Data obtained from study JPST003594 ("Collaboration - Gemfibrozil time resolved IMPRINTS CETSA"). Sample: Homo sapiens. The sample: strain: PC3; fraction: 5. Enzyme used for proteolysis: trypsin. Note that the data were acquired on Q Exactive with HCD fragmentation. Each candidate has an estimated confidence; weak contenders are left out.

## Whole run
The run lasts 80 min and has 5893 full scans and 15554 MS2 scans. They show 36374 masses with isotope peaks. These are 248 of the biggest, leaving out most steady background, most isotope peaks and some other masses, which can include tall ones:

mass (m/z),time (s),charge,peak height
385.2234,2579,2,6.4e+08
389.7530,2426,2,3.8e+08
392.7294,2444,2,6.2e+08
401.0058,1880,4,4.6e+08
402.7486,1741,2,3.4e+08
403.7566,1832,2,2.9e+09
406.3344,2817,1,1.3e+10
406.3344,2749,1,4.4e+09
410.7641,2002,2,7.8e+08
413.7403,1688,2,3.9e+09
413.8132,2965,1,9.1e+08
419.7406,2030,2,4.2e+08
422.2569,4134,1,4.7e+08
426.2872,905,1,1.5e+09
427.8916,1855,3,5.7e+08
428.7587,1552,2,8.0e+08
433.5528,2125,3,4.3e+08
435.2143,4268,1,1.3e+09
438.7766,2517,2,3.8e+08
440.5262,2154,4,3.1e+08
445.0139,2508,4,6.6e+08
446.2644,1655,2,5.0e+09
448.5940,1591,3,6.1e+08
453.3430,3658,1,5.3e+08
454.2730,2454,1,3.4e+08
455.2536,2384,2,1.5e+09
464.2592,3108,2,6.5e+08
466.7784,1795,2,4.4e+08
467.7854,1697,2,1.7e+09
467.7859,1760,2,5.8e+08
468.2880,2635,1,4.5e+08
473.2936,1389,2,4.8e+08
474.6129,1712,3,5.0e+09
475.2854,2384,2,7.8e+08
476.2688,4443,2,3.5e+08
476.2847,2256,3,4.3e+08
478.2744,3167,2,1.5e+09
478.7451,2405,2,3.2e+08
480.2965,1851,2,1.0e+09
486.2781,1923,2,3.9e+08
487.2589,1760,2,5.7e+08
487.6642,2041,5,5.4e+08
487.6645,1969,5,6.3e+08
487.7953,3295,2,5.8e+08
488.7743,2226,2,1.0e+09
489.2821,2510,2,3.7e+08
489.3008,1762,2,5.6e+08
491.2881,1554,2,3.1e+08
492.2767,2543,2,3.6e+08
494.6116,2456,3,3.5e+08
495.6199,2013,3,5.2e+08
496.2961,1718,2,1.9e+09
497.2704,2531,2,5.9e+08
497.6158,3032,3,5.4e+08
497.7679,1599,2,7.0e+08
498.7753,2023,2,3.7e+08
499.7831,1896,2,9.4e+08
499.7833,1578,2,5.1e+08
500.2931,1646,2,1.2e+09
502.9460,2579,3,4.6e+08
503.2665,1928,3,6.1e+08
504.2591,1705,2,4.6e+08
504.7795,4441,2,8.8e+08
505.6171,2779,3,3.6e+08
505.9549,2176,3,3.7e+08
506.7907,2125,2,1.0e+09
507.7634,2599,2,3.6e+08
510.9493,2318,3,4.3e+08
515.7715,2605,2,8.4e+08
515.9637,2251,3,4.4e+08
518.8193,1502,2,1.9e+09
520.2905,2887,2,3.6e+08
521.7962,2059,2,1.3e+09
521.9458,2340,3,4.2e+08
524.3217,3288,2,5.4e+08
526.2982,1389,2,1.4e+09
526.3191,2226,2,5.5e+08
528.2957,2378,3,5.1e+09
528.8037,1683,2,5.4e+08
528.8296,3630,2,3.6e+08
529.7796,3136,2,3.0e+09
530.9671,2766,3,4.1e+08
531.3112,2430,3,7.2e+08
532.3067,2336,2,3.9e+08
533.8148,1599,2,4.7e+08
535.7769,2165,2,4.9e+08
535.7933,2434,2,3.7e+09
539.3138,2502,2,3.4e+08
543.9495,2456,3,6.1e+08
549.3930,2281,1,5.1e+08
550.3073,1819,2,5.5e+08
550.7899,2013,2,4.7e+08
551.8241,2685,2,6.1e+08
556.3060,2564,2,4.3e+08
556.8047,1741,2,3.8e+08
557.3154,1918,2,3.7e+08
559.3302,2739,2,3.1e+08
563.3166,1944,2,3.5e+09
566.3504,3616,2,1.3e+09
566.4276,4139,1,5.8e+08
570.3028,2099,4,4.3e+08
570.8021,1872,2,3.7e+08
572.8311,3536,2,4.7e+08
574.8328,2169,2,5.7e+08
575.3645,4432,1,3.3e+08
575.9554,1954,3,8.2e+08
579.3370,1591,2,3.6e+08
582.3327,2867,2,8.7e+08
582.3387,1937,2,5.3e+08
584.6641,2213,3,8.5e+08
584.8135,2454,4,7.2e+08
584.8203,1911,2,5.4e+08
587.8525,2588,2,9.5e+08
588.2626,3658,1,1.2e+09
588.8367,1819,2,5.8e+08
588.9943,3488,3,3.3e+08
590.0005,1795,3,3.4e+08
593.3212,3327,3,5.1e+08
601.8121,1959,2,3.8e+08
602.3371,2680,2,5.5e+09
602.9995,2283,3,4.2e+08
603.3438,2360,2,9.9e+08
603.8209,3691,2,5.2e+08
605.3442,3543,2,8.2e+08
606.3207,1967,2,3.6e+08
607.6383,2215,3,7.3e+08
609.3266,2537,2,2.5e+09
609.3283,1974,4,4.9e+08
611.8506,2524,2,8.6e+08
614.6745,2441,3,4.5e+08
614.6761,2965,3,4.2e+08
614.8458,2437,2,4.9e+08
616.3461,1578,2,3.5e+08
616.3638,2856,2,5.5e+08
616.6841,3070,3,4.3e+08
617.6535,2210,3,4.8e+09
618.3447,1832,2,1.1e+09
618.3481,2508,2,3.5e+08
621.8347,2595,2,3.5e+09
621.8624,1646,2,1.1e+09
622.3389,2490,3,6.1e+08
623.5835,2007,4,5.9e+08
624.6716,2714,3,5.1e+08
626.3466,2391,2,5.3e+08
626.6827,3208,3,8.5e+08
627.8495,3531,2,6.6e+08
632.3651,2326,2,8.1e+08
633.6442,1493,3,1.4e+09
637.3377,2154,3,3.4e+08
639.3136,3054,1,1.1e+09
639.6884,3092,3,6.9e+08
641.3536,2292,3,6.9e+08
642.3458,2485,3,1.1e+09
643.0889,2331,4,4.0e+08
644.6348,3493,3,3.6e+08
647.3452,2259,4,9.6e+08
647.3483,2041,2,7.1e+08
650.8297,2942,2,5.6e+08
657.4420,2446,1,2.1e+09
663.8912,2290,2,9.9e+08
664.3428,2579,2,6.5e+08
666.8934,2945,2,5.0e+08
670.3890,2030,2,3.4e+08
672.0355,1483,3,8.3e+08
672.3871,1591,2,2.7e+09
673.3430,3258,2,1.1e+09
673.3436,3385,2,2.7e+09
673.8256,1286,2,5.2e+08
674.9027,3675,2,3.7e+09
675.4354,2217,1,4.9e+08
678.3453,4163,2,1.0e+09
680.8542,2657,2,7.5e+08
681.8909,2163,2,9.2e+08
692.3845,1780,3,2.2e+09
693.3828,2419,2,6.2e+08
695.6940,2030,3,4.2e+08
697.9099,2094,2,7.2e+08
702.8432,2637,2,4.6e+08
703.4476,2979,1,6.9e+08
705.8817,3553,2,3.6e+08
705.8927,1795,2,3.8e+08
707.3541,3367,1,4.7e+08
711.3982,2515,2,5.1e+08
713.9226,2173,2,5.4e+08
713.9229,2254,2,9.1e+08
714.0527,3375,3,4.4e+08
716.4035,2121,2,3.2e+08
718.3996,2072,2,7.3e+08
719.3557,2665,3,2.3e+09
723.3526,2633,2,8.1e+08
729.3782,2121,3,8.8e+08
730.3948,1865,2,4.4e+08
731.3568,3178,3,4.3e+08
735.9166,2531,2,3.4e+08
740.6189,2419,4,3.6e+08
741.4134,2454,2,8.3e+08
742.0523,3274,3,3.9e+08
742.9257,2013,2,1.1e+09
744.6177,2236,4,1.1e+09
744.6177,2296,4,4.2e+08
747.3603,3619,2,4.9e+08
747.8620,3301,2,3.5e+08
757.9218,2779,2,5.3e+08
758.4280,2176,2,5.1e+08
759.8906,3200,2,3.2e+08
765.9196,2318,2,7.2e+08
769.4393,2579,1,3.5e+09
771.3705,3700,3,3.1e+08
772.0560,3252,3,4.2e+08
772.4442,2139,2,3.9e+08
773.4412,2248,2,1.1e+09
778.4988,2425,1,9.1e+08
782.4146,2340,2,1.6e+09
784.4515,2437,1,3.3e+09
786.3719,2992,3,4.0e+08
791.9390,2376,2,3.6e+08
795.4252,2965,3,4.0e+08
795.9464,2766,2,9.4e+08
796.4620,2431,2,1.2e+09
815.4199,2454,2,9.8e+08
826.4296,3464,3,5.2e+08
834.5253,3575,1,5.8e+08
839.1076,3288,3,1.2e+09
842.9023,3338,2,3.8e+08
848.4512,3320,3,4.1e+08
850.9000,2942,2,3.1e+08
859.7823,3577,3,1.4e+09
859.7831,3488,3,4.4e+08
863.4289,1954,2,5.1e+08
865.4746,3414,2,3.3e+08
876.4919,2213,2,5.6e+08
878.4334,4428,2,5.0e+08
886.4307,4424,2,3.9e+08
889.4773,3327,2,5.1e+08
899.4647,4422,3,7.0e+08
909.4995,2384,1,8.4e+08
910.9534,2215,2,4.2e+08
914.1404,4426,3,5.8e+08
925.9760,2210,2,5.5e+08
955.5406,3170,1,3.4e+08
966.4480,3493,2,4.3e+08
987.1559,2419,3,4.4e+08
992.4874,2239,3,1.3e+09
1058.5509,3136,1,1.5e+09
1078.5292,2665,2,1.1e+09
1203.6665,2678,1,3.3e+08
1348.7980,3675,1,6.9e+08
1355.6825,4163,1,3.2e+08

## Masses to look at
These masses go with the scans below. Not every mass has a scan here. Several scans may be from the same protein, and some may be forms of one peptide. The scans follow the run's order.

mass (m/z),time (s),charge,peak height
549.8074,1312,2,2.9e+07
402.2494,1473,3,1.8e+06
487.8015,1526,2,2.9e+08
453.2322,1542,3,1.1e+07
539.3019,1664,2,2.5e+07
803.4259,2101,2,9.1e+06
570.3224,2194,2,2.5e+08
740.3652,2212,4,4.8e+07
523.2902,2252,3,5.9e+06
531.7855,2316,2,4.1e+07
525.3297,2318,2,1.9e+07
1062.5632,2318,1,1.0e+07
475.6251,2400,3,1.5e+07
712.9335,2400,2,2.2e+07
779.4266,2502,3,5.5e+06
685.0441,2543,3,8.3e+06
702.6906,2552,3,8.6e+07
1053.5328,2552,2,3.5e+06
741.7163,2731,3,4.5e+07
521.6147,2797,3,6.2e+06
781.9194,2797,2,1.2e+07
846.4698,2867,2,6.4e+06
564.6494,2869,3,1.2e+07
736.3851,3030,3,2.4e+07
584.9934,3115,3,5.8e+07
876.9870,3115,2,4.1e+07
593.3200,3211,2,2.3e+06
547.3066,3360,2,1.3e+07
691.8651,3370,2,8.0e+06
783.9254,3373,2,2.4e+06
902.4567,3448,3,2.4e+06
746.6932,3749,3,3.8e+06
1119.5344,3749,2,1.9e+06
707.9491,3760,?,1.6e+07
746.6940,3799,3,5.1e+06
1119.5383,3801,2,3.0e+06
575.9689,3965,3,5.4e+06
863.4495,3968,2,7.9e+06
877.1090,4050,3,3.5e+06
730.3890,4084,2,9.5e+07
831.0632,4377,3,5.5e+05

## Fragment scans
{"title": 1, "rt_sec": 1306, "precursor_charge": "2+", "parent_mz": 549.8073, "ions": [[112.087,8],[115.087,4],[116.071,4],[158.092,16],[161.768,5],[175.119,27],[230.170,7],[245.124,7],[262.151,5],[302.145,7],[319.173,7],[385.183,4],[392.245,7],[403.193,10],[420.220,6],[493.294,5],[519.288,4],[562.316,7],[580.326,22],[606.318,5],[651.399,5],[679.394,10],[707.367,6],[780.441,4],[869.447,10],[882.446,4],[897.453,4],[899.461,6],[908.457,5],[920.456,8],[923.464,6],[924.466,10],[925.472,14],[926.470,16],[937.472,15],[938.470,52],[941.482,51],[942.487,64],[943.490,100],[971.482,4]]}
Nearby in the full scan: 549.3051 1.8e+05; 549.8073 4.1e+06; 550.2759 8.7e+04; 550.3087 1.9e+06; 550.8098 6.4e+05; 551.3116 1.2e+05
Best candidate: [+304.2071]-STSVTGSR
Confidence: 0.99
Protein: SH3 domain-binding glutamic acid-rich-like protein 3 (SH3BGRL3, Q9H299)
Labelled peaks:
175.119	y1
262.151	y2
319.173	y3
420.220	y4
519.288	y5
606.318	y6
707.367	y7
392.245	b1
493.294	b2
580.326	b3
679.394	b4
780.441	b5
158.092	y1-NH3
245.124	y2-NH3
302.145	y3-NH3
403.193	y4-NH3
562.316	b3-H2O
651.399	a4
112.087	imm. R-NH3

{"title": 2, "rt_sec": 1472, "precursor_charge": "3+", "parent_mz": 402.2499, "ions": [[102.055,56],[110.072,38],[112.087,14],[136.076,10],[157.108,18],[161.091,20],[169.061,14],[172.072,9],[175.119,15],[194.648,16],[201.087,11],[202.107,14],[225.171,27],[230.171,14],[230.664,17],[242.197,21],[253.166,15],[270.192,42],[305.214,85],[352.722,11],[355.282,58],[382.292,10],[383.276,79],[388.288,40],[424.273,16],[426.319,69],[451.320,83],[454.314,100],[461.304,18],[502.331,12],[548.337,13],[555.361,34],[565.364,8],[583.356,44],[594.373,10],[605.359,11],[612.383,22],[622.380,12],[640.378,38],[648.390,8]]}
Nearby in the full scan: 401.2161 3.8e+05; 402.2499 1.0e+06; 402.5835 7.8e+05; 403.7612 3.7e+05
Best candidate: RLIAEGNK[+304.2071]
Confidence: 0.99
Protein: Phosphopentomutase (PGM2, Q96G03)
Labelled peaks:
451.320	y1
565.364	y2
622.380	y3
270.192	b2
383.276	b3
454.314	b4
583.356	b5
640.378	b6
548.337	y2-NH3
605.359	y3-NH3
253.166	b2-NH3
242.197	a2
355.282	a3
426.319	a4
555.361	a5
612.383	a6
172.072	int. GN
201.087	int. AE
102.055	imm. E
112.087	imm. R-NH3
305.214	whole tag

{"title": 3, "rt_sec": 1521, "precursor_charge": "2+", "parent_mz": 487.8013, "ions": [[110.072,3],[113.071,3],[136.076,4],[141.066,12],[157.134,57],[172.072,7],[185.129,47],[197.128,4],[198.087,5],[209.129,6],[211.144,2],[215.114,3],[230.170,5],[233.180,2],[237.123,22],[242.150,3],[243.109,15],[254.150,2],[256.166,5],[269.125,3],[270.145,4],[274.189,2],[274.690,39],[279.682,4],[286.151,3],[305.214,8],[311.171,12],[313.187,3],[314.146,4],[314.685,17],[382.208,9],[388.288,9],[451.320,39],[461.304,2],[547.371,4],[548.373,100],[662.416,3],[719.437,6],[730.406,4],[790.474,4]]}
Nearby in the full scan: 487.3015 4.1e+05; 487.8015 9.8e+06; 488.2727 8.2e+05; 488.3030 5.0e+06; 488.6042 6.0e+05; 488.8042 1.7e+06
Best candidate: ALAGNPK[+304.2071]
Confidence: 0.98
Protein: SH3 domain-binding glutamic acid-rich-like protein 3 (SH3BGRL3, Q9H299) (or a close relative)
Labelled peaks:
451.320	y1
548.373	y2
662.416	y3
719.437	y4
790.474	y5
185.129	b2
256.166	b3
313.187	b4
157.134	a2
172.072	int. GN
242.150	int. LAG
243.109	int. AGN
269.125	int. GNP
305.214	whole tag

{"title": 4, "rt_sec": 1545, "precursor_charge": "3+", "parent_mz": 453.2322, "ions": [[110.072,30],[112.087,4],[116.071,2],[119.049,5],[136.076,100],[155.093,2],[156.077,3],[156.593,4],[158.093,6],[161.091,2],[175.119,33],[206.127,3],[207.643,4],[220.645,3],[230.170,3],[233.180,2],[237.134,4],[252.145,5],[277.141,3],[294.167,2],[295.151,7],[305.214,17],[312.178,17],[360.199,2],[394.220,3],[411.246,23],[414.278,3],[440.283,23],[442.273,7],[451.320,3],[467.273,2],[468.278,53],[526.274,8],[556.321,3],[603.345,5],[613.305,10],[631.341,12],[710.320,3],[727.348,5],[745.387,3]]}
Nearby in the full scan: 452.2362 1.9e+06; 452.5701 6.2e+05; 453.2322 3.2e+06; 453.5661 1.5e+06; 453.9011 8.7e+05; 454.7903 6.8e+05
Best candidate: [+304.2071]-YYNSDVHR
Confidence: 0.99
Protein: Spermidine synthase (SRM, P19623)
Labelled peaks:
175.119	y1
312.178	y2
156.593	y2^2
411.246	y3
206.127	y3^2
526.274	y4
613.305	y5
727.348	y6
468.278	b1
631.341	b2
745.387	b3
158.093	y1-NH3
294.167	y2-H2O
295.151	y2-NH3
394.220	y3-NH3
710.320	y6-NH3
440.283	a1
603.345	a2
237.134	int. VH
110.072	imm. H
112.087	imm. R-NH3
136.076	imm. Y
305.214	whole tag

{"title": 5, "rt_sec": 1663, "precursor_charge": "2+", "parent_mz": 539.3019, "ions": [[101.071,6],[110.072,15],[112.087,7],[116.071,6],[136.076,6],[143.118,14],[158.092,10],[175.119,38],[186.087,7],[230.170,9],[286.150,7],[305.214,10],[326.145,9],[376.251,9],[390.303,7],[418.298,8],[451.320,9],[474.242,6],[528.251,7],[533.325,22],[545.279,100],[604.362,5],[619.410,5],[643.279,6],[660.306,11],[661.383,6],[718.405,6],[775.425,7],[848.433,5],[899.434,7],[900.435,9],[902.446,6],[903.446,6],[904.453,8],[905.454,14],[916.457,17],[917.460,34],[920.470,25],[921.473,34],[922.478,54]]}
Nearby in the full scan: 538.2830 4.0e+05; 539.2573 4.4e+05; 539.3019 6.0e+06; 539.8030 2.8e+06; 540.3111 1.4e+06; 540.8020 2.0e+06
Best candidate: [+304.2071]-LDAGGGQR
Confidence: 0.99
Protein: 2-aminoethanethiol dioxygenase (ADO, Q96SZ5)
Labelled peaks:
175.119	y1
474.242	y5
545.279	y6
660.306	y7
418.298	b1
533.325	b2
604.362	b3
661.383	b4
718.405	b5
775.425	b6
158.092	y1-NH3
286.150	y2-NH3
528.251	y6-NH3
643.279	y7-NH3
390.303	a1
186.087	int. GQ
101.071	imm. Q
112.087	imm. R-NH3
305.214	whole tag

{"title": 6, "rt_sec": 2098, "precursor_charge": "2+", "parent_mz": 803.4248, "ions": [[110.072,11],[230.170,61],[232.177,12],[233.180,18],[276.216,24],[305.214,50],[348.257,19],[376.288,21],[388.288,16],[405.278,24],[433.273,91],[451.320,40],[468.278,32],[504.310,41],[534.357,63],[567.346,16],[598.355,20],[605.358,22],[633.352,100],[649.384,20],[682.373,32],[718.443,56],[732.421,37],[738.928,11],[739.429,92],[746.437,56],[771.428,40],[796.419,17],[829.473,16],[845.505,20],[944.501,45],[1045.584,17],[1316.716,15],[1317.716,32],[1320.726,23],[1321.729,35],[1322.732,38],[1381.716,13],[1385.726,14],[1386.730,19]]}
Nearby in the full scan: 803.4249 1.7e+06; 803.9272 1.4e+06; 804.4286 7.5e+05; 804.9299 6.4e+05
Best candidate: [+304.2071]-QAEIM[+15.9949]DM[+15.9949]K[+304.2071]
Confidence: 0.99
Protein: Charged multivesicular body protein 2a (CHMP2A, O43633)
Labelled peaks:
451.320	y1
598.355	y2
433.273	b1
504.310	b2
633.352	b3
746.437	b4
534.357	y2-CH4SO
649.384	y3-CH4SO
796.419	y4-CH4SO
829.473	b5-CH4SO
944.501	b6-CH4SO
405.278	a1
605.358	a3
718.443	a4
771.428	precursor-CH4SO^2
305.214	whole tag

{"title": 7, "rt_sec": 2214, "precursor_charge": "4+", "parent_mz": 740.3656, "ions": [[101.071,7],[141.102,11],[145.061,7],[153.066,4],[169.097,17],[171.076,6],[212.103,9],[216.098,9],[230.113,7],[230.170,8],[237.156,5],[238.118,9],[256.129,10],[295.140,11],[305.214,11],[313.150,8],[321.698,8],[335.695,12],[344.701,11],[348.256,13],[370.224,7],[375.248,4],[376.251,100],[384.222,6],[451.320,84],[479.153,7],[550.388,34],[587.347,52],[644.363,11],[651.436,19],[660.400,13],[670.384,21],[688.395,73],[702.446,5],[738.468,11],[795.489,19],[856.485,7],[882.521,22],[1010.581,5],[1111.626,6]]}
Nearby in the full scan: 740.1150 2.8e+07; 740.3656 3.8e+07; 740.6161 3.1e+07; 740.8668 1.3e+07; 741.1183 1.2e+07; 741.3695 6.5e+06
Best candidate: unknown

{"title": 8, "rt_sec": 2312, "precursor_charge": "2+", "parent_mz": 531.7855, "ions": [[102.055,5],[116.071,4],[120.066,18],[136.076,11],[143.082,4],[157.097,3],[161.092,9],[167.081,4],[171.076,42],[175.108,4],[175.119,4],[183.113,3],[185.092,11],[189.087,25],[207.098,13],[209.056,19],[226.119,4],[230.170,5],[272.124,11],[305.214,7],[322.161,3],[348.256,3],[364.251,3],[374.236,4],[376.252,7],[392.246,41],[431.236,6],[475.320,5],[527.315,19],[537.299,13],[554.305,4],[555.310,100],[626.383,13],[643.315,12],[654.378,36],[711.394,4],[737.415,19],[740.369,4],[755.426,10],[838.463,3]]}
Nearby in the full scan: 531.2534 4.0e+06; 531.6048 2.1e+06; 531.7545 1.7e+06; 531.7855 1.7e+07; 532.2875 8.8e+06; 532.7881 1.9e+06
Best candidate: [+304.2071]-SYVTTST
Confidence: 0.99
Protein: Vimentin (VIM, P08670)
Labelled peaks:
120.066	y1
207.098	y2
392.246	b1
555.310	b2
654.378	b3
755.426	b4
102.055	y1-H2O
189.087	y2-H2O
537.299	b2-H2O
737.415	b4-H2O
838.463	b5-H2O
364.251	a1
527.315	a2
626.383	a3
136.076	imm. Y
305.214	whole tag

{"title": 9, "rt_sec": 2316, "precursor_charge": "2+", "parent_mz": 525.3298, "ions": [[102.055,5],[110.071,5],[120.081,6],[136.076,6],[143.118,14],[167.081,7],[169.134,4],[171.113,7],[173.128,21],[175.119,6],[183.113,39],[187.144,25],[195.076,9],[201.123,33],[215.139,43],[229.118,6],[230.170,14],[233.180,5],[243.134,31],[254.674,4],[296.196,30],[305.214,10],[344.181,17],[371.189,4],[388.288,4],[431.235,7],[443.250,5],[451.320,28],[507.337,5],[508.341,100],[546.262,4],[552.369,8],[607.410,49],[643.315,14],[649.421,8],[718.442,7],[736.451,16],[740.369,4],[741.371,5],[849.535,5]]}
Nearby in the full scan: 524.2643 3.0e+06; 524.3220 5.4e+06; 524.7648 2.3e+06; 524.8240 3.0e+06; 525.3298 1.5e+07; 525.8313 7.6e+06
Best candidate: VTLEVGK[+304.2071]
Confidence: 0.99
Protein: Endothelial differentiation-related factor 1 (EDF1, O60869)
Labelled peaks:
451.320	y1
508.341	y2
607.410	y3
736.451	y4
849.535	y5
201.123	b2
443.250	b4
718.442	y4-H2O
183.113	b2-H2O
296.196	b3-H2O
173.128	a2
187.144	int. TL-CO
215.139	int. TL
229.118	int. EV
243.134	int. LE
344.181	int. TLE
102.055	imm. E
305.214	whole tag

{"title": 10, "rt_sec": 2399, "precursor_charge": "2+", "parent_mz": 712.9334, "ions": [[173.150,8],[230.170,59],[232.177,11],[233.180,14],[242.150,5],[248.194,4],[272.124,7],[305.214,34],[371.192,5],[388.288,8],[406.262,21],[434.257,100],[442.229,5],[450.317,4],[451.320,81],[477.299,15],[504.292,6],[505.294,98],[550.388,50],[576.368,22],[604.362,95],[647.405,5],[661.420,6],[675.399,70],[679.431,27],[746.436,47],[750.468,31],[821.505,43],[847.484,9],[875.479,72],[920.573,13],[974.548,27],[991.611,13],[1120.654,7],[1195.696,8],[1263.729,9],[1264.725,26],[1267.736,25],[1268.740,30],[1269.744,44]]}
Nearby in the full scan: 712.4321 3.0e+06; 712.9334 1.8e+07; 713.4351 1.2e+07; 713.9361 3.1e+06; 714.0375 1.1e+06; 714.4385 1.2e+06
Best candidate: [+304.2071]-EAVAAEVK[+304.2071]
Confidence: 0.99
Protein: High mobility group nucleosome-binding domain-containing protein 5 (HMGN5, P82970)
Labelled peaks:
451.320	y1
550.388	y2
679.431	y3
750.468	y4
821.505	y5
920.573	y6
991.611	y7
434.257	b1
505.294	b2
604.362	b3
675.399	b4
746.436	b5
875.479	b6
974.548	b7
661.420	y3-H2O
406.262	a1
477.299	a2
576.368	a3
647.405	a4
847.484	a6
242.150	int. AVA
272.124	int. AAE
371.192	int. VAAE
305.214	whole tag

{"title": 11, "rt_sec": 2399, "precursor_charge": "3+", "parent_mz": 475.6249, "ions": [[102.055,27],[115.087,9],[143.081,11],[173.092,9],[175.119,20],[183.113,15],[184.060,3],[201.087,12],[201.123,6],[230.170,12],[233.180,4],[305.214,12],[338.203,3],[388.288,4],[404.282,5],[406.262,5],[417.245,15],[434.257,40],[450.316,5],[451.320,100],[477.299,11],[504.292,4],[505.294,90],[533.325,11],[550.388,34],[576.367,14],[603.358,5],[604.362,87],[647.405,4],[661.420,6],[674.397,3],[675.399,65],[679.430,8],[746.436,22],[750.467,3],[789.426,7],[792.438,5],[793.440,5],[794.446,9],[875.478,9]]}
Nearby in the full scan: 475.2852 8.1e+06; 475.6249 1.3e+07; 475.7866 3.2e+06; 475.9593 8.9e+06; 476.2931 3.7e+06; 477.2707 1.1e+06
Same neutral mass as scan 10, in a different charge state and at about the same time. Recurring here: that scan's b3, b4, b5, b6, y1, y2, y3 and y4.
Best candidate: [+304.2071]-EAVAAEVK[+304.2071]
Confidence: 0.99
Protein: High mobility group nucleosome-binding domain-containing protein 5 (HMGN5, P82970)
Labelled peaks:
451.320	y1
550.388	y2
679.430	y3
750.467	y4
434.257	b1
505.294	b2
604.362	b3
675.399	b4
746.436	b5
875.478	b6
661.420	y3-H2O
406.262	a1
477.299	a2
576.367	a3
647.405	a4
115.087	int. AA-CO
143.081	int. AA
173.092	int. AE-CO
201.087	int. AE
102.055	imm. E
305.214	whole tag

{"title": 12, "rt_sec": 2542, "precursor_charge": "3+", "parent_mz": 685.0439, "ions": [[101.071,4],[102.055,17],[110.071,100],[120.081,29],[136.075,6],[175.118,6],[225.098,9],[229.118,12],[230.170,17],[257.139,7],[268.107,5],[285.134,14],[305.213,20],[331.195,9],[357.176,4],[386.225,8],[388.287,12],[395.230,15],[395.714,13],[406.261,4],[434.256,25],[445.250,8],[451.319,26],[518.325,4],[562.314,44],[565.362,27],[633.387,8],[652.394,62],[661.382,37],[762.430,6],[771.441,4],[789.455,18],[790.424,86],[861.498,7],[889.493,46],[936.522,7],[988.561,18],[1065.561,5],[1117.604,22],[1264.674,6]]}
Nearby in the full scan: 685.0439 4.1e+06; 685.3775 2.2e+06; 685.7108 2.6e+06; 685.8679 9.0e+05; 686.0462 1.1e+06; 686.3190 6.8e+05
Best candidate: [+304.2071]-EQVEVVEFHSNK[+304.2071]
Confidence: 0.99
Protein: 40S small subunit processome assembly factor 1 (FSAF1, Q8NDD1)
Labelled peaks:
451.319	y1
565.362	y2
652.394	y3
789.455	y4
395.230	y4^2
936.522	y5
1065.561	y6
434.256	b1
562.314	b2
661.382	b3
790.424	b4
889.493	b5
988.561	b6
1117.604	b7
1264.674	b8
771.441	y4-H2O
386.225	y4-H2O^2
406.261	a1
633.387	a3
762.430	a4
861.498	a5
225.098	int. HS
229.118	int. VE
257.139	int. FH-CO
285.134	int. FH
357.176	int. QVE
101.071	imm. Q
102.055	imm. E
110.071	imm. H
120.081	imm. F
305.213	whole tag

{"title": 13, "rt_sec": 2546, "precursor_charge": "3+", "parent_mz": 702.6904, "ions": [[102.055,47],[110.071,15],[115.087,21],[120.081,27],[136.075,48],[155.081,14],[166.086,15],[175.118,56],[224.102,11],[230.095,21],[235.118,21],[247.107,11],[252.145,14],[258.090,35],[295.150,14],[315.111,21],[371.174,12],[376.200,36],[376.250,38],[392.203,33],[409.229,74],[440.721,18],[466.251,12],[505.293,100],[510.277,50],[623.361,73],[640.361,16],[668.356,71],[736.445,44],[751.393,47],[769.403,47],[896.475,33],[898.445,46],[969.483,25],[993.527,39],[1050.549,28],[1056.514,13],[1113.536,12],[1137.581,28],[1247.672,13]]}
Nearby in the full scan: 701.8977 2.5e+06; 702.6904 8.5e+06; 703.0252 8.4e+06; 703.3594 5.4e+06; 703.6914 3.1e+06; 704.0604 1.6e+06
Best candidate: [+304.2071]-AEYTEASGPC[+57.0215]ILTPHR
Confidence: 0.99
Protein: 2-aminoethanethiol dioxygenase (ADO, Q96SZ5)
Labelled peaks:
175.118	y1
409.229	y3
510.277	y4
623.361	y5
736.445	y6
896.475	y7
993.527	y8
1050.549	y9
1137.581	y10
376.250	b1
505.293	b2
668.356	b3
769.403	b4
898.445	b5
969.483	b6
1056.514	b7
1113.536	b8
295.150	y2-NH3
392.203	y3-NH3
751.393	b4-H2O
640.361	a3
155.081	int. GP
230.095	int. PC[+57.0215]-CO
235.118	int. PH
258.090	int. PC[+57.0215]
315.111	int. GPC[+57.0215]
371.174	int. PC[+57.0215]I
102.055	imm. E
110.071	imm. H
136.075	imm. Y

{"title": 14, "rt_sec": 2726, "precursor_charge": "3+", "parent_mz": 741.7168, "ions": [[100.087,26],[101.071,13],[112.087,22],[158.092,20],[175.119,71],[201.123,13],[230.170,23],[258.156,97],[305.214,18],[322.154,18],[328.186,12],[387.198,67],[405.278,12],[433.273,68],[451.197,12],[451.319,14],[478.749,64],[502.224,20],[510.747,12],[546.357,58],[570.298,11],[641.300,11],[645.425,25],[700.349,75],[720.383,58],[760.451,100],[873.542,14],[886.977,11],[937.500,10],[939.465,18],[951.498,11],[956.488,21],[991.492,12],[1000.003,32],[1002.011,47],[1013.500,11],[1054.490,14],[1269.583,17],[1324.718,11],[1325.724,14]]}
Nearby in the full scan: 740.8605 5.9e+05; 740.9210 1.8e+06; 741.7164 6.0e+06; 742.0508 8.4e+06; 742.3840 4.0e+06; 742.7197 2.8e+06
Best candidate: [+304.2071]-QLVDISQDNALRDEM[+15.9949]R
Confidence: 0.99
Protein: SH3 domain-binding glutamic acid-rich-like protein 3 (SH3BGRL3, Q9H299)
Labelled peaks:
175.119	y1
322.154	y2
451.197	y3
510.747	y8^2
433.273	b1
546.357	b2
645.425	b3
760.451	b4
873.542	b5
886.977	b13^2
951.498	b14^2
158.092	y1-NH3
258.156	y2-CH4SO
387.198	y3-CH4SO
502.224	y4-CH4SO
956.488	y8-CH4SO
478.749	y8-CH4SO^2
405.278	a1
720.383	precursor-CH4SO^3
328.186	int. LVD
101.071	imm. Q
112.087	imm. R-NH3
305.214	whole tag

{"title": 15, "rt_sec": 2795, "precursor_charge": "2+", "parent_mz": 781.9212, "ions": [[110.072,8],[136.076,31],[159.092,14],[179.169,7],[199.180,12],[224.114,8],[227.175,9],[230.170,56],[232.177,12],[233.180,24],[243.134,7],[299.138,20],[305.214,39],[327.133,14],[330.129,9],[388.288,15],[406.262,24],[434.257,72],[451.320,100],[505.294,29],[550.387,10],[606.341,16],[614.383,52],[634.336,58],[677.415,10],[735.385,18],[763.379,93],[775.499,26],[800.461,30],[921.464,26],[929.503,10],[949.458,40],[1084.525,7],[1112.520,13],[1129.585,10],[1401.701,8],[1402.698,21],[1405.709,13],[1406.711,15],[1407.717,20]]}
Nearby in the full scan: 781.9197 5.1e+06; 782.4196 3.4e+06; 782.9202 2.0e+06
Best candidate: [+304.2071]-EAEEWYK[+304.2071]
Confidence: 0.99
Protein: Vimentin (VIM, P08670) (or a close relative)
Labelled peaks:
451.320	y1
614.383	y2
800.461	y3
929.503	y4
1129.585	y6
434.257	b1
505.294	b2
634.336	b3
763.379	b4
949.458	b5
1112.520	b6
406.262	a1
606.341	a3
735.385	a4
921.464	a5
1084.525	a6
330.129	int. AEE
136.076	imm. Y
159.092	imm. W
305.214	whole tag

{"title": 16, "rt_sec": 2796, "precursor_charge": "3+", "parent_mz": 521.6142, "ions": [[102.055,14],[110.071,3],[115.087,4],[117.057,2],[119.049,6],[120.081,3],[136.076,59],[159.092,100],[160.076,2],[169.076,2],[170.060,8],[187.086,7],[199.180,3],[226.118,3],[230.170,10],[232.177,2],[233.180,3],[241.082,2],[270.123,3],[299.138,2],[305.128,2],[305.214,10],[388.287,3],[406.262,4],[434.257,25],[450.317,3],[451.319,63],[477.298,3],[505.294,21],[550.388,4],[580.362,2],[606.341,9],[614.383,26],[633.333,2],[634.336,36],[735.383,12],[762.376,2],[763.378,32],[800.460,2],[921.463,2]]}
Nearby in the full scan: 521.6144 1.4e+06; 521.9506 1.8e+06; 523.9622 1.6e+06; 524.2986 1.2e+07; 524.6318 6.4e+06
Same neutral mass as scan 15, at another charge and at about the same time. Shared peaks include that scan's b1, b2, b3, b4, y1, y2 and y3.
Best candidate: [+304.2071]-EAEEWYK[+304.2071]
Confidence: 0.99
Protein: Vimentin (VIM, P08670) (or a close relative)
Labelled peaks:
451.319	y1
614.383	y2
800.460	y3
434.257	b1
505.294	b2
634.336	b3
763.378	b4
406.262	a1
477.298	a2
606.341	a3
735.383	a4
102.055	imm. E
136.076	imm. Y
159.092	imm. W
305.214	whole tag

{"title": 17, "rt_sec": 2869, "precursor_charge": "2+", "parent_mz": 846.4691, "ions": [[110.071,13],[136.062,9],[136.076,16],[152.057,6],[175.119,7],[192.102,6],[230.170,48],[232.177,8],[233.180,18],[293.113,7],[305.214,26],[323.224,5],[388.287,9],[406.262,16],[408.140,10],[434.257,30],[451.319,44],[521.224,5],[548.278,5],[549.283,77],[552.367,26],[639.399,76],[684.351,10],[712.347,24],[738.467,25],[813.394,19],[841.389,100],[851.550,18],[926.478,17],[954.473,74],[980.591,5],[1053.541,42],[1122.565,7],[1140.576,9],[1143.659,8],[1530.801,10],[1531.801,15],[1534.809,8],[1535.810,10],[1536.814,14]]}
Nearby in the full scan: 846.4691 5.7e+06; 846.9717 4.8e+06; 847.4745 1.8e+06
Best candidate: [+304.2071]-EDYELVSTK[+304.2071]
Confidence: 0.99
Protein: Receptor-interacting serine/threonine-protein kinase 2 (RIPK2, O43353)
Labelled peaks:
451.319	y1
552.367	y2
639.399	y3
738.467	y4
851.550	y5
980.591	y6
1143.659	y7
434.257	b1
549.283	b2
712.347	b3
841.389	b4
954.473	b5
1053.541	b6
1140.576	b7
1122.565	b7-H2O
406.262	a1
684.351	a3
813.394	a4
926.478	a5
293.113	int. YE
408.140	int. DYE
521.224	int. DYEL
136.076	imm. Y
305.214	whole tag

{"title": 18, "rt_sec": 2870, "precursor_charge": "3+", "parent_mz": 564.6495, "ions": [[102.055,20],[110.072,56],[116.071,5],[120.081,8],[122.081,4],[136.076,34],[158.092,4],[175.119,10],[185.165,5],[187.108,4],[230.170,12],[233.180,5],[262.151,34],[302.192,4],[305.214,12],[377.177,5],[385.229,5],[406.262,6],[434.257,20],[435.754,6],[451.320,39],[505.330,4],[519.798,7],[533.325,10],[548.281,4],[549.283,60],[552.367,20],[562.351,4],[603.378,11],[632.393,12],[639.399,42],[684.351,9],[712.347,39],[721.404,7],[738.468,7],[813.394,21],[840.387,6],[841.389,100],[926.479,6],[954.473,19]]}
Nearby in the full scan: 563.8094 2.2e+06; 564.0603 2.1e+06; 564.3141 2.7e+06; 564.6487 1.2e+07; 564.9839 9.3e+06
The same neutral mass as scan 17, in a different charge state and at about the same time. Shared peaks include that scan's b2, b3, b4, b5, y1, y2, y3 and y4.
Best candidate: [+304.2071]-EDYELVSTK[+304.2071]
Confidence: 0.99
Protein: Receptor-interacting serine/threonine-protein kinase 2 (RIPK2, O43353)
Labelled peaks:
451.320	y1
552.367	y2
639.399	y3
738.468	y4
434.257	b1
549.283	b2
712.347	b3
841.389	b4
954.473	b5
406.262	a1
684.351	a3
813.394	a4
926.479	a5
187.108	int. VS
102.055	imm. E
136.076	imm. Y
305.214	whole tag

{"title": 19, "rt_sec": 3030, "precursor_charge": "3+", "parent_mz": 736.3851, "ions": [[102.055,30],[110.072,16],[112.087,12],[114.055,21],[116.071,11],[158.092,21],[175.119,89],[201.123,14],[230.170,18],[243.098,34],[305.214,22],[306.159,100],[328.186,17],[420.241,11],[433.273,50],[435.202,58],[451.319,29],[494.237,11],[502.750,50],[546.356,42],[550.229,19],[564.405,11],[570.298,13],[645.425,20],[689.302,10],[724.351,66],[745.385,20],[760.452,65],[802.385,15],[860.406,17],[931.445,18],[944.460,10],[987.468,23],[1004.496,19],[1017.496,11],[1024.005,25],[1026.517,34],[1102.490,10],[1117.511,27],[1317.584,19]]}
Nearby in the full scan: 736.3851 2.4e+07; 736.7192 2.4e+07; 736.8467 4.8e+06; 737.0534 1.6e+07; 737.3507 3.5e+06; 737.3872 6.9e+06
Against scan 14, the neutral mass is about 16.00 Da lighter. Recurring here: that scan's b1, b2, b3, b4 and y1. Shifted by that mass, divided by the ion's charge: scan 14's y2 to 306.159, y3 to 435.202, y8^2 to 502.750.
Best candidate: [+304.2071]-QLVDISQDNALRDEMR
Confidence: 0.99
Protein: SH3 domain-binding glutamic acid-rich-like protein 3 (SH3BGRL3, Q9H299)
Labelled peaks:
175.119	y1
306.159	y2
435.202	y3
550.229	y4
1004.496	y8
502.750	y8^2
724.351	y12^2
433.273	b1
546.356	b2
645.425	b3
760.452	b4
158.092	y1-NH3
689.302	y5-NH3
802.385	y6-NH3
987.468	y8-NH3
494.237	y8-NH3^2
1102.490	y9-NH3
1317.584	y11-NH3
201.123	int. IS
328.186	int. LVD
102.055	imm. E
112.087	imm. R-NH3
305.214	whole tag

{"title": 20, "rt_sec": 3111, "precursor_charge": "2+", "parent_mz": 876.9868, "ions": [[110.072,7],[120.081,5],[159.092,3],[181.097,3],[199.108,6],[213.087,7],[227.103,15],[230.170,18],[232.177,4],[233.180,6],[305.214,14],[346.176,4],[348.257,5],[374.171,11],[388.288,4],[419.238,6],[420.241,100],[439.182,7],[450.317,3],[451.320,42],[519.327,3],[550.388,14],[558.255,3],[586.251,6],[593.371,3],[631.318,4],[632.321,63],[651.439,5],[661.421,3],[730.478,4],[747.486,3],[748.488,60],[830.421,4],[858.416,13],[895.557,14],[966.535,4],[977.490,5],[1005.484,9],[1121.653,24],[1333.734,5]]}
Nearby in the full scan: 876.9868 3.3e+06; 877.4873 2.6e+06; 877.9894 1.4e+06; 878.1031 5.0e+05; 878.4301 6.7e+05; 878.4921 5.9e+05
Best candidate: [+304.2071]-DPDPEFPTVK[+304.2071]
Confidence: 0.99
Protein: Phosphopentomutase (PGM2, Q96G03)
Labelled peaks:
451.320	y1
550.388	y2
651.439	y3
748.488	y4
895.557	y5
1121.653	y7
1333.734	y9
420.241	b1
632.321	b3
858.416	b5
1005.484	b6
730.478	y4-H2O
830.421	a5
977.490	a6
181.097	int. PT-H2O
199.108	int. PT
213.087	int. PD
227.103	int. PE
346.176	int. FPT
374.171	int. PEF
439.182	int. PDPE
586.251	int. PDPEF
120.081	imm. F
305.214	whole tag

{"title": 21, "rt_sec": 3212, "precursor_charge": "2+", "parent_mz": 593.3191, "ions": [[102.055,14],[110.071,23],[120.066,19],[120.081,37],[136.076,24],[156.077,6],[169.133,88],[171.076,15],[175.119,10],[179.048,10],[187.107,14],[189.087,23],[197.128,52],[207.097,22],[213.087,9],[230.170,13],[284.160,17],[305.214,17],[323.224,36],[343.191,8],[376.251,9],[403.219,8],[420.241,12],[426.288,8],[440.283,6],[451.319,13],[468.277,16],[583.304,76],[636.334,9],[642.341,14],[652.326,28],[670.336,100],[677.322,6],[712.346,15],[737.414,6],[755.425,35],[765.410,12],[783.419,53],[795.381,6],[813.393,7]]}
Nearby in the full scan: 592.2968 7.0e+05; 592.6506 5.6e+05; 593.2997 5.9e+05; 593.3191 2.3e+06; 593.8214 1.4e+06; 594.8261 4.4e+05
Best candidate: [+304.2071]-YDSIPVST
Confidence: 0.99
Protein: Proteasome assembly chaperone 4 (PSMG4, Q5JS54)
Labelled peaks:
120.066	y1
207.097	y2
403.219	y4
468.277	b1
583.304	b2
670.336	b3
783.419	b4
102.055	y1-H2O
189.087	y2-H2O
652.326	b3-H2O
765.410	b4-H2O
440.283	a1
642.341	a3
755.425	a4
169.133	int. PV-CO
187.107	int. VS
197.128	int. PV
284.160	int. PVS
136.076	imm. Y
305.214	whole tag

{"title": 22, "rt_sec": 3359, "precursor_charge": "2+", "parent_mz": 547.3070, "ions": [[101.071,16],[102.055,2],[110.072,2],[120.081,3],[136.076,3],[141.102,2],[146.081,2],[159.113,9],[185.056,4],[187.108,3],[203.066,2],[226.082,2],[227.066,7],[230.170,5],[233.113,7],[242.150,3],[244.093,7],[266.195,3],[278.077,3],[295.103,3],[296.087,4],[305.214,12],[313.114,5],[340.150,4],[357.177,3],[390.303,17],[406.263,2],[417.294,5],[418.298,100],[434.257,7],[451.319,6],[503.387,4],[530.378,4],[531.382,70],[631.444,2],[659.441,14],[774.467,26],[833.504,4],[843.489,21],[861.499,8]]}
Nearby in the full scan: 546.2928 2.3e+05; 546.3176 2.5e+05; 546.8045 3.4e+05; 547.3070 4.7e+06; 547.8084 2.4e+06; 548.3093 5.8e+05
Best candidate: [+304.2071]-LLQDSVD
Confidence: 0.95
Protein: Vimentin (VIM, P08670)
Labelled peaks:
233.113	y2
418.298	b1
531.382	b2
659.441	b3
774.467	b4
861.499	b5
843.489	b5-H2O
390.303	a1
503.387	a2
631.444	a3
833.504	a5
159.113	int. SV-CO
185.056	int. DS-H2O
187.108	int. SV
203.066	int. DS
242.150	int. LQ
244.093	int. QD
357.177	int. LQD
101.071	imm. Q
305.214	whole tag

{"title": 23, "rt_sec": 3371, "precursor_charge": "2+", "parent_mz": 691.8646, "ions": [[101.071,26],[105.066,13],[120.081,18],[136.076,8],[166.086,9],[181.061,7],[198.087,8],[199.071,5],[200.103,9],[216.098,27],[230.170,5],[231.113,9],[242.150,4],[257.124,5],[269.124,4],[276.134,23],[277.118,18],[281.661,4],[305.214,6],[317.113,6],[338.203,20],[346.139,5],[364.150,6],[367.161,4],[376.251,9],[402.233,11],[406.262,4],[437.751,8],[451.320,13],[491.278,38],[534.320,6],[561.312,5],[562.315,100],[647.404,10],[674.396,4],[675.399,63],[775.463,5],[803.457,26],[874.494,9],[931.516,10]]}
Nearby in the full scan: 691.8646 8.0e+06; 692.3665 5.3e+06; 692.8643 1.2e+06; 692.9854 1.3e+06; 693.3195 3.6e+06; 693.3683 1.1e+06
Best candidate: [+304.2071]-ADALQAGASQF
Confidence: 0.99
Protein: Vesicle-associated membrane protein 3 (VAMP3, Q15836) (or a close relative)
Labelled peaks:
166.086	y1
376.251	b1
491.278	b2
562.315	b3
675.399	b4
803.457	b5
874.494	b6
931.516	b7
276.134	y2-H2O
277.118	y2-NH3
364.150	y3-NH3
534.320	a3
647.404	a4
775.463	a5
198.087	int. SQ-H2O
200.103	int. QA
216.098	int. SQ
242.150	int. LQ
257.124	int. QAG
101.071	imm. Q
120.081	imm. F
305.214	whole tag

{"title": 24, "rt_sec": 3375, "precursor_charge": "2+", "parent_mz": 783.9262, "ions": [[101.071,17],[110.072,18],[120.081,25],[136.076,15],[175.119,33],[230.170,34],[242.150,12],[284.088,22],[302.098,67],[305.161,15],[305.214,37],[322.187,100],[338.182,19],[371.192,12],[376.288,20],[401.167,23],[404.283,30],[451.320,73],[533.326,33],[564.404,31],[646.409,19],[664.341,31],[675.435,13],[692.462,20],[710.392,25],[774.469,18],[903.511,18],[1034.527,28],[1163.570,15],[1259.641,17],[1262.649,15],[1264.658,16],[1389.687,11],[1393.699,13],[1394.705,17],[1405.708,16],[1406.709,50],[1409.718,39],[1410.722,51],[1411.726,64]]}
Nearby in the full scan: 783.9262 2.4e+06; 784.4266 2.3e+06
Best candidate: [+304.2071]-VELQELNDRF
Confidence: 0.99
Protein: Vimentin (VIM, P08670) (or a close relative)
Labelled peaks:
322.187	y2
664.341	y5
1034.527	y8
1163.570	y9
404.283	b1
533.326	b2
646.409	b3
774.469	b4
903.511	b5
305.161	y2-NH3
376.288	a1
371.192	int. ELQ
101.071	imm. Q
120.081	imm. F
305.214	whole tag

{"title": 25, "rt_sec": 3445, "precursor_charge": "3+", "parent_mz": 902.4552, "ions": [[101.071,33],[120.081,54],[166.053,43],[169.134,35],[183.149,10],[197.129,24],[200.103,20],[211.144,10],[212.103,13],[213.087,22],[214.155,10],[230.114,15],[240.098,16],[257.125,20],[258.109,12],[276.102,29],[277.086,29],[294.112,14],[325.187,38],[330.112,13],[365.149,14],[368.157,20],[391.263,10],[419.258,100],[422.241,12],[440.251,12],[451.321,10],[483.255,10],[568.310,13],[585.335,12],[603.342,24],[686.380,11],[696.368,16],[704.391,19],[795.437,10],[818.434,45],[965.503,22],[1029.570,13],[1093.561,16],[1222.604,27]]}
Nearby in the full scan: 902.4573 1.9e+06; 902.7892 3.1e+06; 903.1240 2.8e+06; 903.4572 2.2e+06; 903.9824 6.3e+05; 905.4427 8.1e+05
Best candidate: [+304.2071]-NPSTNFQEPVQPLTQQQVAQM[+15.9949]
Confidence: 0.99
Protein: Spermidine synthase (SRM, P19623)
Labelled peaks:
166.053	y1
294.112	y2
365.149	y3
419.258	b1
603.342	b3
704.391	b4
818.434	b5
965.503	b6
1093.561	b7
1222.604	b8
230.114	y2-CH4SO
276.102	y2-H2O
277.086	y2-NH3
585.335	b3-H2O
686.380	b4-H2O
391.263	a1
169.134	int. PV-CO
183.149	int. PL-CO
197.129	int. PV
200.103	int. AQ
211.144	int. PL
240.098	int. QE-H2O
257.125	int. QQ
258.109	int. QE
325.187	int. PVQ
422.241	int. PVQP
440.251	int. QPLT
568.310	int. PLTQQ
696.368	int. PLTQQQ
101.071	imm. Q
120.081	imm. F

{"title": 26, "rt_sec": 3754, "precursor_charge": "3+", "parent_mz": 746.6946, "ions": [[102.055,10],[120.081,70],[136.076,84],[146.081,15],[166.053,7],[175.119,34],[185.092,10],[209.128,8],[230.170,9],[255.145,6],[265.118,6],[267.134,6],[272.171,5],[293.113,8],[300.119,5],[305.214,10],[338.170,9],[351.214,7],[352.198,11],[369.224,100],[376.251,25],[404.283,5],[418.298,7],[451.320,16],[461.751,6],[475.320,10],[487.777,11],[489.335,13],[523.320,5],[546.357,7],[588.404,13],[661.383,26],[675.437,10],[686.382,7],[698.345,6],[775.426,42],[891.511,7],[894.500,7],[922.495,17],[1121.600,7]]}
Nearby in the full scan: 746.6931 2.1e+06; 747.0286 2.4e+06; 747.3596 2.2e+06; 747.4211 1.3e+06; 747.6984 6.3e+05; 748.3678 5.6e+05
Best candidate: [+304.2071]-ALGN[+0.9840]NFYEYYVDDPPR
Confidence: 0.95
Protein: GTP cyclohydrolase 1 feedback regulatory protein (GCHFR, P30047)
Labelled peaks:
175.119	y1
272.171	y2
369.224	y3
698.345	y6
376.251	b1
489.335	b2
546.357	b3
661.383	b4
775.426	b5
922.495	b6
255.145	y2-NH3
351.214	y3-H2O
352.198	y3-NH3
894.500	a6
265.118	int. YE-CO
293.113	int. YE
102.055	imm. E
120.081	imm. F
136.076	imm. Y
305.214	whole tag

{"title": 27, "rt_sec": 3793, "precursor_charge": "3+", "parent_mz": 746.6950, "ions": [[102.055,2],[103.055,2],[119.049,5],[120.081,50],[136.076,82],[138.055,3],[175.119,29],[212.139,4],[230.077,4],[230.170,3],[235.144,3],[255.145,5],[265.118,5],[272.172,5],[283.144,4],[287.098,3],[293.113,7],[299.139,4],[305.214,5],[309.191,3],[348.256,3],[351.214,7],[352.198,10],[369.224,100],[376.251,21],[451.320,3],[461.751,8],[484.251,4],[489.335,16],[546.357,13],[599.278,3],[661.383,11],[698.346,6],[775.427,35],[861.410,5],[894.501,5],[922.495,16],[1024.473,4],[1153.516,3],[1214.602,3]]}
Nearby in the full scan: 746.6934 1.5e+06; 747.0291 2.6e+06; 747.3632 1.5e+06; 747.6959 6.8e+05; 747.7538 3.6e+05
Same precursor as scan 26. Recurring here: scan 26's b3, b4, b5, b6, y1, y2, y3 and y6.
Best candidate: [+304.2071]-ALGN[+0.9840]NFYEYYVDDPPR
Confidence: 0.95
Protein: GTP cyclohydrolase 1 feedback regulatory protein (GCHFR, P30047)
Labelled peaks:
175.119	y1
272.172	y2
369.224	y3
484.251	y4
599.278	y5
698.346	y6
861.410	y7
1024.473	y8
1153.516	y9
376.251	b1
489.335	b2
546.357	b3
661.383	b4
775.427	b5
922.495	b6
1214.602	b8
255.145	y2-NH3
351.214	y3-H2O
352.198	y3-NH3
348.256	a1
894.501	a6
230.077	int. N[+0.9840]N
265.118	int. YE-CO
287.098	int. GN[+0.9840]N
293.113	int. YE
102.055	imm. E
120.081	imm. F
136.076	imm. Y
305.214	whole tag

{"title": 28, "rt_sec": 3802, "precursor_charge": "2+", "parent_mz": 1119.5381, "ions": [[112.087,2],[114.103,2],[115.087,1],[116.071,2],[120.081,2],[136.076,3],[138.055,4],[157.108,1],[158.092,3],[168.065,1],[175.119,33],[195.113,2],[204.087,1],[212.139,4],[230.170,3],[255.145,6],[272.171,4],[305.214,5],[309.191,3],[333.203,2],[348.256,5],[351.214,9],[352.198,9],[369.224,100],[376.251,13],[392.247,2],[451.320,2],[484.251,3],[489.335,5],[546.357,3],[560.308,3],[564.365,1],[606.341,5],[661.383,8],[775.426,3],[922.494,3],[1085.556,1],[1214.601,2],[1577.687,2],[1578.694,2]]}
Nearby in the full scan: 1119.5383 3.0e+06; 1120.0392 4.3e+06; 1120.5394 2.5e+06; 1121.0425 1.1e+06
The same neutral mass as scan 26, at another charge. Shared peaks include that scan's b2, b3, b4, b5, b6, y1, y2 and y3.
Best candidate: [+304.2071]-ALGN[+0.9840]NFYEYYVDDPPR
Confidence: 0.99
Protein: GTP cyclohydrolase 1 feedback regulatory protein (GCHFR, P30047)
Labelled peaks:
175.119	y1
272.171	y2
369.224	y3
484.251	y4
1577.687	y12
376.251	b1
489.335	b2
546.357	b3
661.383	b4
775.426	b5
922.494	b6
1085.556	b7
1214.601	b8
157.108	y1-H2O
158.092	y1-NH3
255.145	y2-NH3
351.214	y3-H2O
352.198	y3-NH3
348.256	a1
195.113	int. PP
112.087	imm. R-NH3
120.081	imm. F
136.076	imm. Y
305.214	whole tag
1578.694	y12+i

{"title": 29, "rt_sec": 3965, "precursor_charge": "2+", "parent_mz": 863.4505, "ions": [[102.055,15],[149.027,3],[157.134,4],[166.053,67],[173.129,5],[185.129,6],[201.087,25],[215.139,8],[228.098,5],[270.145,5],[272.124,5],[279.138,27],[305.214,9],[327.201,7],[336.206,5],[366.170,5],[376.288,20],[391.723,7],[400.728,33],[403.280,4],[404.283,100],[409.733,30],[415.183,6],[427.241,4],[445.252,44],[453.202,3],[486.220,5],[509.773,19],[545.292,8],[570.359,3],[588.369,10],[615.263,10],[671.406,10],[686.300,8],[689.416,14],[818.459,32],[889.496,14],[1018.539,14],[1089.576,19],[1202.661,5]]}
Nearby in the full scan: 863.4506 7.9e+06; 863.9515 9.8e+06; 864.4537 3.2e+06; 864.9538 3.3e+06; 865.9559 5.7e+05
Best candidate: [+304.2071]-VPSTEAEALASSLM[+15.9949]
Confidence: 0.99
Protein: Rab GDP dissociation inhibitor beta (GDI2, P50395)
Labelled peaks:
166.053	y1
279.138	y2
366.170	y3
453.202	y4
404.283	b1
588.369	b3
689.416	b4
818.459	b5
889.496	b6
1018.539	b7
1089.576	b8
1202.661	b9
215.139	y2-CH4SO
570.359	b3-H2O
671.406	b4-H2O
376.288	a1
157.134	int. AL-CO
185.129	int. AL
201.087	int. EA
272.124	int. AEA
415.183	int. PSTE
486.220	int. PSTEA
615.263	int. PSTEAE
102.055	imm. E
305.214	whole tag

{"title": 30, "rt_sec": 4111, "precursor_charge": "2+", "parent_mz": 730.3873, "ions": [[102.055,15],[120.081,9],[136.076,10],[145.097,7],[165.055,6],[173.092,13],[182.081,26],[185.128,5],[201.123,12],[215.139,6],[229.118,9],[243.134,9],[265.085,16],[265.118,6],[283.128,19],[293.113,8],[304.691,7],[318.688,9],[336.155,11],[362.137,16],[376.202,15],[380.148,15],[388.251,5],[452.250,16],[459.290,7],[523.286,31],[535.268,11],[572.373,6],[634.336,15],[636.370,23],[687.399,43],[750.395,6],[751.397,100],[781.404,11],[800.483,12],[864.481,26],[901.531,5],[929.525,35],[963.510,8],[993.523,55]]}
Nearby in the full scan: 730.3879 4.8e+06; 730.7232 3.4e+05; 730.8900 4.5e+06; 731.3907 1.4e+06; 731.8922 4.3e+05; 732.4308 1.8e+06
Best candidate: [+304.2071]-M[+15.9949]ALDIEIATY
Confidence: 0.99
Protein: Vimentin (VIM, P08670) (or a close relative)
Labelled peaks:
182.081	y1
283.128	y2
452.250	b1
523.286	b2
636.370	b3
751.397	b4
864.481	b5
993.523	b6
265.118	y2-H2O
336.155	y3-H2O
459.290	b2-CH4SO
572.373	b3-CH4SO
687.399	b4-CH4SO
800.483	b5-CH4SO
929.525	b6-CH4SO
145.097	int. AT-CO
173.092	int. AT
185.128	int. AL
201.123	int. LD-CO
215.139	int. IE-CO
229.118	int. LD
243.134	int. IE
102.055	imm. E
136.076	imm. Y

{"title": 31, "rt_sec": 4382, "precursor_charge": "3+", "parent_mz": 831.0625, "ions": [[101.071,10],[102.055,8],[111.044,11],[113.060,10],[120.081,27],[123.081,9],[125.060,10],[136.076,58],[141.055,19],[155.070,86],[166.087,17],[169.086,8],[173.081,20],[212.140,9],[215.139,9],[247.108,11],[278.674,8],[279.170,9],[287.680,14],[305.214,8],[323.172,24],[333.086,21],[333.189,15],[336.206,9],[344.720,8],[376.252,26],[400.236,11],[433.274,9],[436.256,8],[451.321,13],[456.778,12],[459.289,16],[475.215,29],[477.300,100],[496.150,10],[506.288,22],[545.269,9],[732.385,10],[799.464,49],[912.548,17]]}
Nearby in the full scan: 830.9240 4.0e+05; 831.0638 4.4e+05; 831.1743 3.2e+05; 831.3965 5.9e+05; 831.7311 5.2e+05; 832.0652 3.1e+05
Best candidate: [+304.2071]-ATPPQIVNGDQYC[+57.0215]GDYELF
Confidence: 0.90
Protein: SH3 domain-binding glutamic acid-rich-like protein 3 (SH3BGRL3, Q9H299)
Labelled peaks:
166.087	y1
279.170	y2
376.252	b1
477.300	b2
799.464	b5
912.548	b6
459.289	b2-H2O
323.172	int. PPQ
333.086	int. C[+57.0215]GD
436.256	int. PPQI
496.150	int. YC[+57.0215]GD
101.071	imm. Q
102.055	imm. E
120.081	imm. F
136.076	imm. Y
305.214	whole tag

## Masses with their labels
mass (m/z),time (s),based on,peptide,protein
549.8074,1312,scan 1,[+304.2071]-STSVTGSR,SH3BGRL3
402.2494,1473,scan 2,RLIAEGNK[+304.2071],PGM2
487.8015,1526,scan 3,ALAGNPK[+304.2071],SH3BGRL3 (or a close relative)
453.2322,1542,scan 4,[+304.2071]-YYNSDVHR,SRM
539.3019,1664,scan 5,[+304.2071]-LDAGGGQR,ADO
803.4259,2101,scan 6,[+304.2071]-QAEIM[+15.9949]DM[+15.9949]K[+304.2071],CHMP2A
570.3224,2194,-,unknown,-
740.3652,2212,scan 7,unknown,-
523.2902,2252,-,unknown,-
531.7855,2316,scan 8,[+304.2071]-SYVTTST,VIM
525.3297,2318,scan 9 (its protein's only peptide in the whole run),VTLEVGK[+304.2071],EDF1 (rests on one peptide)
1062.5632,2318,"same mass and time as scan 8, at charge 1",[+304.2071]-SYVTTST,VIM
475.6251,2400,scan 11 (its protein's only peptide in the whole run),[+304.2071]-EAVAAEVK[+304.2071],HMGN5 (rests on one peptide)
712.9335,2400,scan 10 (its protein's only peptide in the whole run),[+304.2071]-EAVAAEVK[+304.2071],HMGN5 (rests on one peptide)
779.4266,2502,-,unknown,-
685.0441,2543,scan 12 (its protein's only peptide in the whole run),[+304.2071]-EQVEVVEFHSNK[+304.2071],FSAF1 (rests on one peptide)
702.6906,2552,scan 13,[+304.2071]-AEYTEASGPC[+57.0215]ILTPHR,ADO
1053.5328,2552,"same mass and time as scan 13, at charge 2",[+304.2071]-AEYTEASGPC[+57.0215]ILTPHR,ADO
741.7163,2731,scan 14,[+304.2071]-QLVDISQDNALRDEM[+15.9949]R,SH3BGRL3
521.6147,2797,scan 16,[+304.2071]-EAEEWYK[+304.2071],VIM (or a close relative)
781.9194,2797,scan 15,[+304.2071]-EAEEWYK[+304.2071],VIM (or a close relative)
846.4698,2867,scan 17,[+304.2071]-EDYELVSTK[+304.2071],RIPK2
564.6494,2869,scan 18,[+304.2071]-EDYELVSTK[+304.2071],RIPK2
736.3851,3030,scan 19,[+304.2071]-QLVDISQDNALRDEMR,SH3BGRL3
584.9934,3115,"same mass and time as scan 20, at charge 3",[+304.2071]-DPDPEFPTVK[+304.2071],PGM2
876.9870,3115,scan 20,[+304.2071]-DPDPEFPTVK[+304.2071],PGM2
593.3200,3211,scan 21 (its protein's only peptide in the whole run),[+304.2071]-YDSIPVST,PSMG4 (rests on one peptide)
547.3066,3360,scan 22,[+304.2071]-LLQDSVD,VIM
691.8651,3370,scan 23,[+304.2071]-ADALQAGASQF,VAMP3 (or a close relative)
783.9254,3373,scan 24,[+304.2071]-VELQELNDRF,VIM (or a close relative)
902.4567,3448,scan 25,[+304.2071]-NPSTNFQEPVQPLTQQQVAQM[+15.9949],SRM
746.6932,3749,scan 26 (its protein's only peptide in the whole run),[+304.2071]-ALGN[+0.9840]NFYEYYVDDPPR,GCHFR (rests on one peptide)
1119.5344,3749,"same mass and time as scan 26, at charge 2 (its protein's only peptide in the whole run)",[+304.2071]-ALGN[+0.9840]NFYEYYVDDPPR,GCHFR (rests on one peptide)
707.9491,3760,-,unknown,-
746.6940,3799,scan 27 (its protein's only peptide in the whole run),[+304.2071]-ALGN[+0.9840]NFYEYYVDDPPR,GCHFR (rests on one peptide)
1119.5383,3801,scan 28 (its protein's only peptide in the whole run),[+304.2071]-ALGN[+0.9840]NFYEYYVDDPPR,GCHFR (rests on one peptide)
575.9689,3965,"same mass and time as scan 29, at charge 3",[+304.2071]-VPSTEAEALASSLM[+15.9949],GDI2
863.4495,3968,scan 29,[+304.2071]-VPSTEAEALASSLM[+15.9949],GDI2
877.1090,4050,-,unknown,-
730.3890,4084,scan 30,[+304.2071]-M[+15.9949]ALDIEIATY,VIM (or a close relative)
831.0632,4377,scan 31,[+304.2071]-ATPPQIVNGDQYC[+57.0215]GDYELF,SH3BGRL3

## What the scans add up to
- Scans 1, 3, 14, 19 and 31: 4 peptides of SH3 domain-binding glutamic acid-rich-like protein 3 (SH3BGRL3, Q9H299). These scans cover residues 8-15 and 36-77 of its 93 residues. 1 of the peptides could also come from a close relative.
- Scans 2 and 20: 2 peptides of Phosphopentomutase (PGM2, Q96G03). These scans cover residues 37-44 and 283-292 of its 612 residues.
- Scans 4 and 25: 2 peptides of Spermidine synthase (SRM, P19623). These scans cover residues 254-274 and 278-285 of its 302 residues.
- Scans 5 and 13: 2 peptides of 2-aminoethanethiol dioxygenase (ADO, Q96SZ5). These scans cover residues 136-143 and 174-189 of its 270 residues.
- Scans 8, 15, 16, 22, 24 and 30: 5 peptides of Vimentin (VIM, P08670). These scans cover residues 29-35, 79-85, 105-114, 286-292 and 391-400 of its 466 residues. 3 of the peptides could also come from a close relative.